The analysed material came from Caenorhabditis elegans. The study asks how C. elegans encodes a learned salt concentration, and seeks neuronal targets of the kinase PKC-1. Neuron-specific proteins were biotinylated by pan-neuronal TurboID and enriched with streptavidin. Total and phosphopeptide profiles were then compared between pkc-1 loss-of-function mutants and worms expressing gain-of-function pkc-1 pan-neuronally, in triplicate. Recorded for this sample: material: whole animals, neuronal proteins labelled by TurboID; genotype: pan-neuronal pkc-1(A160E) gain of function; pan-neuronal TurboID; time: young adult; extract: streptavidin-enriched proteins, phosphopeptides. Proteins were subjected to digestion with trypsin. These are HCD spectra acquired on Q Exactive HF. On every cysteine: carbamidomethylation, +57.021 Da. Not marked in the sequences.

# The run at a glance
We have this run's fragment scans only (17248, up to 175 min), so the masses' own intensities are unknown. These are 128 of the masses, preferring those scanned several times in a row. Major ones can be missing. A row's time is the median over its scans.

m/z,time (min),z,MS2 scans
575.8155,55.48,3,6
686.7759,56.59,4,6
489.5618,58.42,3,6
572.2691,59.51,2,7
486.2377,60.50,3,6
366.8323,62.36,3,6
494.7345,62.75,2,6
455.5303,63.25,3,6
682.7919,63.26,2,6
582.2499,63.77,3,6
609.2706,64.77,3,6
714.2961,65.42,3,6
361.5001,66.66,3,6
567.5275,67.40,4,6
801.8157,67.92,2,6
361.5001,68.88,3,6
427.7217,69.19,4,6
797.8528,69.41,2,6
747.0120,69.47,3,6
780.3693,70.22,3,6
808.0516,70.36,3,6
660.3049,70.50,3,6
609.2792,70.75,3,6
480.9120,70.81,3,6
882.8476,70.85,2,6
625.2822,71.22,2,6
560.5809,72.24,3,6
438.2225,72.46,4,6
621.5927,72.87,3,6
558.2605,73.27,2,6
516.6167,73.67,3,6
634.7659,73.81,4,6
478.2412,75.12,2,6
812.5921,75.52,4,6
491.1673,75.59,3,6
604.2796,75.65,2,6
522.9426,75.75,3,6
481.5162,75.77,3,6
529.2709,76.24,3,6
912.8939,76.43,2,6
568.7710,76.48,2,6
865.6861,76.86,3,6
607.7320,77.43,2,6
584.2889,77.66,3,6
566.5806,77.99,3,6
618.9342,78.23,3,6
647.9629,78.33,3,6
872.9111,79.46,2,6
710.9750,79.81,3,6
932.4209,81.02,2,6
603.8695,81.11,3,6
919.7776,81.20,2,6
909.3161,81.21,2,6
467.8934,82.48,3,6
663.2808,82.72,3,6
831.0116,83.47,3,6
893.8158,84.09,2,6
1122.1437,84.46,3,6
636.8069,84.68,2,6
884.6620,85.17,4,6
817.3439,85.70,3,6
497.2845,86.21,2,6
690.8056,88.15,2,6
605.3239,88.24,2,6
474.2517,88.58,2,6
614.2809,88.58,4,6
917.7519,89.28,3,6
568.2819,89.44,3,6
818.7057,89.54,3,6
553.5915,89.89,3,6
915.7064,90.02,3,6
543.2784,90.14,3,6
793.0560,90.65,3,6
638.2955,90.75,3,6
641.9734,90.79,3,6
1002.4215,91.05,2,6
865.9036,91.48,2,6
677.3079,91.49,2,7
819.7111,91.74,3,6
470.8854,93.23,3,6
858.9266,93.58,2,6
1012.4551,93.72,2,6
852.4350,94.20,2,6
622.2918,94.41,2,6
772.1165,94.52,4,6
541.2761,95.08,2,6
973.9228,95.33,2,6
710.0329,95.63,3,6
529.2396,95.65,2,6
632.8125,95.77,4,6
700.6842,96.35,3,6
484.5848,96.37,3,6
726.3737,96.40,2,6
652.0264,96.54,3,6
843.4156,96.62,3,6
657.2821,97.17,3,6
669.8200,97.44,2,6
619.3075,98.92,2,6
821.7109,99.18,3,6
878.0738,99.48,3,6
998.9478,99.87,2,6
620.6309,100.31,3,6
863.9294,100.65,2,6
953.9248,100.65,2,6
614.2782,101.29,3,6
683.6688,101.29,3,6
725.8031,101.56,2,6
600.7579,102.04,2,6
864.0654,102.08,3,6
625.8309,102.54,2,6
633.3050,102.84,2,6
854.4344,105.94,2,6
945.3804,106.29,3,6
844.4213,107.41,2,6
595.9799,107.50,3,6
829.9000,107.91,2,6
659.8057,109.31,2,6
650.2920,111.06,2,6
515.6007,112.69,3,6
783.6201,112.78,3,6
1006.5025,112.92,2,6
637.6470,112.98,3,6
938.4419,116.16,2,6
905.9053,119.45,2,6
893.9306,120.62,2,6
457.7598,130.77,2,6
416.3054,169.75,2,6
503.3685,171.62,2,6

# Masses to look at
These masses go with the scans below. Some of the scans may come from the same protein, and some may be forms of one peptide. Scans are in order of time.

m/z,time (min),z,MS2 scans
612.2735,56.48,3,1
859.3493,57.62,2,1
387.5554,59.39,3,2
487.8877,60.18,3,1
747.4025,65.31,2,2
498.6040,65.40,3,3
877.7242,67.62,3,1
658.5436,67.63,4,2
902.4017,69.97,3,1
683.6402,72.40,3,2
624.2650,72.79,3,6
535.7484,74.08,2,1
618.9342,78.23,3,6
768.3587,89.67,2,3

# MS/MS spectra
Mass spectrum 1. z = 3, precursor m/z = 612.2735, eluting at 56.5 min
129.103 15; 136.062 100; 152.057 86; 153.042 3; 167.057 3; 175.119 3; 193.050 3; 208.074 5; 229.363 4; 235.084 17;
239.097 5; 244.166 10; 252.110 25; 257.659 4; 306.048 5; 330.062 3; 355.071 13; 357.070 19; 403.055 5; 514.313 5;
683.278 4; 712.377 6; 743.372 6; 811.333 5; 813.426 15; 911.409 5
Peaks accounted for:
175.119 y(1)+ +R
514.313 y(4)+ +PKN
257.659 y(4)++
911.409 y(7)+ +TES[Phospho]
252.110 b(2)+ +NH
683.278 b(7)+
811.333 b(8)+ +Q
712.377 y(6)-H3PO4+
813.426 y(7)-H3PO4+
743.372 y(14)-H3PO4++
235.084 b(2)-NH3+
239.097 b(5)-H2O++
Candidate peptides:
1. NHGEGTSQITES[Phospho]PKNR, 0.85

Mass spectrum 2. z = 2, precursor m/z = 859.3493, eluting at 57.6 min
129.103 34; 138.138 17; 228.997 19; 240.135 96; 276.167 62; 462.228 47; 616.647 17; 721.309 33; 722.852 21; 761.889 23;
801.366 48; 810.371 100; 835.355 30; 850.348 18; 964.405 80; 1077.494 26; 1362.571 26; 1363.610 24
Peaks accounted for:
276.167 y(2)+ +TR
462.228 y(4)+ +GE
721.309 y(7)+ +SGD
835.355 y(8)+ +N
964.405 y(9)+ +E
1077.494 y(10)+ +I
1362.571 y(13)-H3PO4+
240.135 b(2)-H2O+
810.371 p-H3PO4++
850.348 p-H2O++
Candidate peptides:
1. EKS[Phospho]DTIENSGDGETR, 0.80
2. EKSDT[Phospho]IENSGDGETR, 0.20
These differ only in where the modification sits.

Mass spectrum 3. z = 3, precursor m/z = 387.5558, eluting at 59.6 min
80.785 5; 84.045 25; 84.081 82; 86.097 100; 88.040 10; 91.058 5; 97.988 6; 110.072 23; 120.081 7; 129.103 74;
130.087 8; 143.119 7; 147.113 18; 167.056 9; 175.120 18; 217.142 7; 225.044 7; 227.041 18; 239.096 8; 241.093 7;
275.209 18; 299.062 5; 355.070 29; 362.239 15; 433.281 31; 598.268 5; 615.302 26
Peaks accounted for:
147.113 y(1)+ +K
275.209 y(2)+ +K
362.239 y(3)+ +S
433.281 y(4)+ +A
217.142 y(4)++
615.302 b(5)+
129.103 y(1)-H2O+
130.087 y(1)-NH3+
598.268 b(5)-NH3+
84.045 immonium E-H2O
84.081 immonium K-NH3
86.097 immonium L/I
88.040 immonium D
Candidate peptides:
1. KLEEDLASKK, 0.99

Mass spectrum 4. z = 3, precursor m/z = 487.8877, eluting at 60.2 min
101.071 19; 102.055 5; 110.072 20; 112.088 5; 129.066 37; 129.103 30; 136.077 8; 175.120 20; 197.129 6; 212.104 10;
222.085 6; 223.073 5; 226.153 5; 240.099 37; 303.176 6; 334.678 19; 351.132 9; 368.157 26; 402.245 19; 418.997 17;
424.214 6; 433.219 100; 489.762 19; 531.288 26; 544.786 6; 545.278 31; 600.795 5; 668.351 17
Peaks accounted for:
175.120 y(1)+ +R
303.176 y(2)+ +Q
402.245 y(3)+ +V
531.288 y(4)+ +E
668.351 y(5)+ +H
334.678 y(5)++
433.219 y(8)-H3PO4++
489.762 y(9)-H3PO4++
240.099 b(2)-H2O+
368.157 b(3)-H2O+
102.055 a(1)+
101.071 immonium Q
110.072 immonium H
112.088 immonium R-NH3
Candidate peptides:
1. EQQLGS[Phospho]AHEVQR, 0.99

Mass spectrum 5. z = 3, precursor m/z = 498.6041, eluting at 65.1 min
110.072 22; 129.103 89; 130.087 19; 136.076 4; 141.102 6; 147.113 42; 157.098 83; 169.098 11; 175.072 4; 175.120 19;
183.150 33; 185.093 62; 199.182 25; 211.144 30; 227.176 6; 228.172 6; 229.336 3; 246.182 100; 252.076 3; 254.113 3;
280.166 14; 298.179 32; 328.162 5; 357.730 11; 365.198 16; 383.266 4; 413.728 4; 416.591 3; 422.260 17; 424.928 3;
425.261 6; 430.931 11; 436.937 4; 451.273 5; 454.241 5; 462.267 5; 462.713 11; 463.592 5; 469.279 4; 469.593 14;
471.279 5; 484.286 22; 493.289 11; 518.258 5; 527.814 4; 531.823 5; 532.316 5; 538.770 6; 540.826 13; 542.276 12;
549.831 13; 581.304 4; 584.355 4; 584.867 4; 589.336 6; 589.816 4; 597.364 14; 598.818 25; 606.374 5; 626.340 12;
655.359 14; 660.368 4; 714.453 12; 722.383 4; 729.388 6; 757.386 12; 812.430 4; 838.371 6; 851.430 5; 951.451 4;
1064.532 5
Peaks accounted for:
147.113 y(1)+ +K
246.182 y(2)+ +V
714.453 y(6)+
357.730 y(6)++
542.276 y(9)++ +T[Phospho]TS
598.818 y(10)++ +I
655.359 y(11)++ +L
469.593 y(12)+++ +P
185.093 b(2)+ +SP
298.179 b(3)+ +L
129.103 y(1)-H2O+
130.087 y(1)-NH3+
228.172 y(2)-H2O+
493.289 y(9)-H3PO4++
549.831 y(10)-H3PO4++
589.816 y(10)-H2O++
606.374 y(11)-H3PO4++
280.166 b(3)-H2O+
157.098 a(2)+
183.150 int(PL-CO)
199.182 int(LI-CO)
211.144 int(PL)
227.176 int(LI)
469.279 int(PKKD)
Candidate peptides:
1. SPLIT[Phospho]TSPKKDVK, 0.45
2. SPLITTS[Phospho]PKKDVK, 0.35
3. SPLITT[Phospho]SPKKDVK, 0.15
These differ only in where the modification sits.

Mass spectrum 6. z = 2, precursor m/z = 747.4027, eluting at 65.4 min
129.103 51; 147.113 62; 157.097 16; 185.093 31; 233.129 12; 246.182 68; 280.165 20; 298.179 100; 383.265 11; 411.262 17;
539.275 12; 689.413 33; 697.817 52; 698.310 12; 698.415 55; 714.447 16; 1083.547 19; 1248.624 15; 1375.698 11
Peaks accounted for:
147.113 y(1)+ +K
246.182 y(2)+ +V
714.447 y(6)+
1083.547 y(9)+ +TTS[Phospho]
185.093 b(2)+ +SP
298.179 b(3)+ +L
411.262 b(4)+ +I
1248.624 b(11)+
129.103 y(1)-H2O+
280.165 b(3)-H2O+
157.097 a(2)+
383.265 a(4)+
698.415 p-H3PO4++
Candidate peptides:
1. SPLITTS[Phospho]PKKDVK, 0.65
2. SPLIT[Phospho]TSPKKDVK, 0.15
3. SPLITT[Phospho]SPKKDVK, 0.15
These differ only in where the modification sits.

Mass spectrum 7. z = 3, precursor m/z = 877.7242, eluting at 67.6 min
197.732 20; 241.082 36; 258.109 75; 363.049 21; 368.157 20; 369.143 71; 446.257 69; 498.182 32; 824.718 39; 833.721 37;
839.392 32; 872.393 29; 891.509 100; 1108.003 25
Peaks accounted for:
891.509 y(8)+
446.257 y(8)++
258.109 b(2)+ +QE
241.082 b(2)-NH3+
368.157 b(3)-H2O+
369.143 b(3)-NH3+
498.182 b(4)-NH3+
Candidate peptides:
1. QEQEEEDGEIRDTT[Phospho]PPAPEKPR, 0.50
2. QEQEEEDGEIRDT[Phospho]TPPAPEKPR, 0.10
These differ only in where the modification sits.

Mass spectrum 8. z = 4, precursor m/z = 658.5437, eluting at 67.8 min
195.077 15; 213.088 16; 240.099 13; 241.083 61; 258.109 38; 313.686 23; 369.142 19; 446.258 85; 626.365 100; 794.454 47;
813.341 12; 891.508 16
Peaks accounted for:
626.365 y(5)+
313.686 y(5)++
794.454 y(7)+ +PA
891.508 y(8)+ +P
446.258 y(8)++
258.109 b(2)+ +QE
240.099 b(2)-H2O+
241.083 b(2)-NH3+
369.142 b(3)-NH3+
Candidate peptides:
1. QEQEEEDGEIRDTT[Phospho]PPAPEKPR, 0.45
2. QEQEEEDGEIRDT[Phospho]TPPAPEKPR, 0.15
These differ only in where the modification sits.

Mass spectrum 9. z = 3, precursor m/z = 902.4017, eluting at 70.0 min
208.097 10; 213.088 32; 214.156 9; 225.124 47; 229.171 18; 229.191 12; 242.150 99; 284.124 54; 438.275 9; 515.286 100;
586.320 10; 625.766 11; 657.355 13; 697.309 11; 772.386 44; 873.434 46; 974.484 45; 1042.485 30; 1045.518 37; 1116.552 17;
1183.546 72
Peaks accounted for:
515.286 y(5)+
586.320 y(6)+ +A
657.355 y(7)+ +A
772.386 y(8)+ +D
873.434 y(9)+ +T
974.484 y(10)+ +T
1045.518 y(11)+ +A
1116.552 y(12)+ +A
242.150 b(2)+ +LQ
1183.546 y(26)-H3PO4++
225.124 b(2)-NH3+
214.156 a(2)+
213.088 int(PD)
284.124 int(PDA)
Candidate peptides:
1. LQPDAPS[Phospho]GEKGDGDAAAATTDAAPAAEK, 0.90

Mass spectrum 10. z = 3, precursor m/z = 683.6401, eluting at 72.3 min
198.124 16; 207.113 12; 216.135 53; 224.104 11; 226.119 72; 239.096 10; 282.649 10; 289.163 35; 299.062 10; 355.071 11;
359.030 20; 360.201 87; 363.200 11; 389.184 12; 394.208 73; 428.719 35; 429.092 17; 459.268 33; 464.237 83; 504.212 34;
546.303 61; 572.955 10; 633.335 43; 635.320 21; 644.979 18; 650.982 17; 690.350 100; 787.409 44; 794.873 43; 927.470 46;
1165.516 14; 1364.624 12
Peaks accounted for:
289.163 y(3)+ +GGR
360.201 y(4)+ +A
459.268 y(5)+ +V
546.303 y(6)+ +S
633.335 y(7)+ +S
690.350 y(8)+ +G
787.409 y(9)+ +P
394.208 y(9)++
363.200 b(3)+ +FSK
428.719 y(10)-H3PO4++
927.470 y(11)-H3PO4+
464.237 y(11)-H3PO4++
794.873 y(17)-H3PO4++
207.113 a(2)+
650.982 p-H3PO4+++
198.124 int(PQ-CO)
216.135 int(SK)
226.119 int(PQ)
389.184 int(PQY)
504.212 int(PQYD)
Candidate peptides:
1. FSKPQYDSAAS[Phospho]PGSSVAGGR, 0.98

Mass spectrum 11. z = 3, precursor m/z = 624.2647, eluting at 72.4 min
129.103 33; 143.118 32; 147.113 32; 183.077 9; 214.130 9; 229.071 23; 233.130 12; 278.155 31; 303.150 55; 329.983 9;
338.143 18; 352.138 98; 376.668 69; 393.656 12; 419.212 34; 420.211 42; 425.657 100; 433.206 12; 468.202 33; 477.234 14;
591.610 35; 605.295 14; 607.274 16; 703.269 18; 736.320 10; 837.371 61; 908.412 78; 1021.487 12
Peaks accounted for:
147.113 y(1)+ +K
278.155 y(2)+ +M
607.274 y(5)+ +AEE
736.320 y(6)+ +E
837.371 y(7)+ +T
908.412 y(8)+ +A
1021.487 y(9)+ +I
214.130 b(2)+ +RG
703.269 b(6)+
352.138 b(6)++
425.657 b(7)++ +M[Oxidation]
129.103 y(1)-H2O+
420.211 b(4)-H3PO4+
477.234 b(5)-H3PO4+
605.295 b(6)-H3PO4+
303.150 b(6)-H3PO4++
376.668 b(7)-H3PO4++
433.206 b(8)-H3PO4++
591.610 p-H3PO4+++
Candidate peptides:
1. RGS[Phospho]HGQM[Oxidation]IATEAEEMK, 0.99

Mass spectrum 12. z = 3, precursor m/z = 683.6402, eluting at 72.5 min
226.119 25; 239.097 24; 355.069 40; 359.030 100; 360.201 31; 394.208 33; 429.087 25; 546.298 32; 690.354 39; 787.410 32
Peaks accounted for:
360.201 y(4)+
546.298 y(6)+ +SV
690.354 y(8)+ +GS
787.410 y(9)+ +P
394.208 y(9)++
226.119 int(PQ)
Candidate peptides:
1. FSKPQYDSAAS[Phospho]PGSSVAGGR, 0.25
2. FS[Phospho]KPQYDSAASPGSSVAGGR, 0.15
3. FSKPQYDS[Phospho]AASPGSSVAGGR, 0.15
These differ only in where the modification sits.

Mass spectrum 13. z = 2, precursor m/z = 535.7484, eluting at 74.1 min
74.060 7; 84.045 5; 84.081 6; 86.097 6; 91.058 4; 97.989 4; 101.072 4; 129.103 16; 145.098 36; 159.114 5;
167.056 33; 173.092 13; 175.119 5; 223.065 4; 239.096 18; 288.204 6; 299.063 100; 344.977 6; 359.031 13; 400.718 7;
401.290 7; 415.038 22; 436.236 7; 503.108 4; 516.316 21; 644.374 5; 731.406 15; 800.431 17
Peaks accounted for:
175.119 y(1)+ +R
288.204 y(2)+ +L
401.290 y(3)+ +L
516.316 y(4)+ +D
644.374 y(5)+ +Q
731.406 y(6)+ +S
173.092 b(2)+ +TA
800.431 y(7)-H3PO4+
400.718 y(7)-H3PO4++
436.236 y(8)-H3PO4++
74.060 a(1)+
145.098 a(2)+
84.045 immonium Q-NH3
86.097 immonium L/I
101.072 immonium Q
Candidate peptides:
1. TAS[Phospho]SQDLLR, 0.95

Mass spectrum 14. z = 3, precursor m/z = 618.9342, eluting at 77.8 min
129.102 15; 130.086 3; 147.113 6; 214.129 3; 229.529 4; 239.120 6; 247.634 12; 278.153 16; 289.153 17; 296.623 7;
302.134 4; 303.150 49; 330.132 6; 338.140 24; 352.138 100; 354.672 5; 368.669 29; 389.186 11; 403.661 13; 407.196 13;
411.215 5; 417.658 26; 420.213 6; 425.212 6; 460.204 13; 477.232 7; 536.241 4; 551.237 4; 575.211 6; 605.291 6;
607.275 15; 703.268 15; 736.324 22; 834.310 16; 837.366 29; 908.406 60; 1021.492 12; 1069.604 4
Against scan 11, this peptide measures about 15.99 Da lighter. The peaks in common include scan 11's b(6)++, y(1)+, y(2)+, y(5)+, y(6)+, y(7)+, y(8)+ and y(9)+. Moved by the same mass, divided by the ion's charge: scan 11's b(7)++ to 417.658.
Peaks accounted for:
147.113 y(1)+ +K
278.153 y(2)+ +M
407.196 y(3)+ +E
536.241 y(4)+ +E
607.275 y(5)+ +A
736.324 y(6)+ +E
368.669 y(6)++
837.366 y(7)+ +T
908.406 y(8)+ +A
1021.492 y(9)+ +I
214.129 b(2)+ +RG
575.211 b(5)+ +S[Phospho]HG
703.268 b(6)+ +Q
352.138 b(6)++
834.310 b(7)+ +M
417.658 b(7)++
129.102 y(1)-H2O+
130.086 y(1)-NH3+
389.186 y(3)-H2O+
420.213 b(4)-H3PO4+
477.232 b(5)-H3PO4+
239.120 b(5)-H3PO4++
605.291 b(6)-H3PO4+
303.150 b(6)-H3PO4++
425.212 b(8)-H3PO4++
551.237 b(10)-H2O++
302.134 int(ATE)
330.132 int(EAE)
Candidate peptides:
1. RGS[Phospho]HGQMIATEAEEMK, 0.99

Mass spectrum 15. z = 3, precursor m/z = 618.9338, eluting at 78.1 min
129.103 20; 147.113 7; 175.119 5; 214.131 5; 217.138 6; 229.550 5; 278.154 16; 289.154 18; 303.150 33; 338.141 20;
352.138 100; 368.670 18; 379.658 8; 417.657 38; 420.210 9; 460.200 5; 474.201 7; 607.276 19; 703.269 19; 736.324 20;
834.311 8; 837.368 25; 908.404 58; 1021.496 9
Same precursor as scan 14 and at about the same time. Shared peaks include scan 14's b(7)++, y(1)+, y(2)+, y(5)+, y(6)+, y(7)+, y(8)+ and y(9)+.
Peaks accounted for:
147.113 y(1)+ +K
278.154 y(2)+ +M
607.276 y(5)+ +AEE
736.324 y(6)+ +E
837.368 y(7)+ +T
908.404 y(8)+ +A
1021.496 y(9)+ +I
214.131 b(2)+ +RG
703.269 b(6)+
352.138 b(6)++
834.311 b(7)+ +M
417.657 b(7)++
474.201 b(8)++ +I
129.103 y(1)-H2O+
420.210 b(4)-H3PO4+
303.150 b(6)-H3PO4++
368.670 b(7)-H3PO4++
Candidate peptides:
1. RGS[Phospho]HGQMIATEAEEMK, 0.99

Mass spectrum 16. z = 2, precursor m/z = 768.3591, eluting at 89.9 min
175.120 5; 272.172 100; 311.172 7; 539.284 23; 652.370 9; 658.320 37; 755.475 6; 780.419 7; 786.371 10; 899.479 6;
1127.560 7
Peaks accounted for:
175.120 y(1)+ +R
272.172 y(2)+ +P
658.320 y(6)+
786.371 y(7)+ +Q
1127.560 y(10)+ +DLL
311.172 b(4)-H3PO4+
539.284 b(6)-H3PO4+
652.370 b(7)-H3PO4+
780.419 b(8)-H3PO4+
Candidate peptides:
1. AAS[Phospho]VDLLQPSSDPR, 0.90

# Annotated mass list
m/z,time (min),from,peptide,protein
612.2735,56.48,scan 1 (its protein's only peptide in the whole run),NHGEGTSQITES[Phospho]PKNR,C46A5.6 (rests on one peptide)
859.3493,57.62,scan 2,EKS[Phospho]DTIENSGDGETR (site uncertain),cey-4
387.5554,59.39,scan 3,KLEEDLASKK,cey-4
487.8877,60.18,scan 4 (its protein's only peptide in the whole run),EQQLGS[Phospho]AHEVQR,spc-1 (rests on one peptide)
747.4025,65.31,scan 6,SPLITTS[Phospho]PKKDVK (site uncertain),C17H12.10
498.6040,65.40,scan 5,SPLIT[Phospho]TSPKKDVK (site uncertain),C17H12.10
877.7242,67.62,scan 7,QEQEEEDGEIRDTT[Phospho]PPAPEKPR (only a guess),"usp-39, if the peptide is right"
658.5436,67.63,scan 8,QEQEEEDGEIRDTT[Phospho]PPAPEKPR (only a guess),"usp-39, if the peptide is right"
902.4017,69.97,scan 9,LQPDAPS[Phospho]GEKGDGDAAAATTDAAPAAEK,cey-4
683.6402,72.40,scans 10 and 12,FSKPQYDSAAS[Phospho]PGSSVAGGR,toe-1
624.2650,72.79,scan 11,RGS[Phospho]HGQM[Oxidation]IATEAEEMK,ncx-2
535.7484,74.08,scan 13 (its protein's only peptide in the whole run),TAS[Phospho]SQDLLR,SNF-related serine/threonine-protein kinase (G5EFV2) (rests on one peptide)
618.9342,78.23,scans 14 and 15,RGS[Phospho]HGQMIATEAEEMK,ncx-2
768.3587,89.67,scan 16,AAS[Phospho]VDLLQPSSDPR,ncx-2

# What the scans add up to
- Scans 2, 3 and 9: 3 peptides of CSD domain-containing protein (cey-4, G5EDV3). These scans cover residues 74-83, 214-228 and 239-266 of its 294 residues.
- Scans 11, 14, 15 and 16: 2 peptides of Calx-beta domain-containing protein (ncx-2, H2KYP2). These scans cover residues 249-264 and 635-648 of its 975 residues.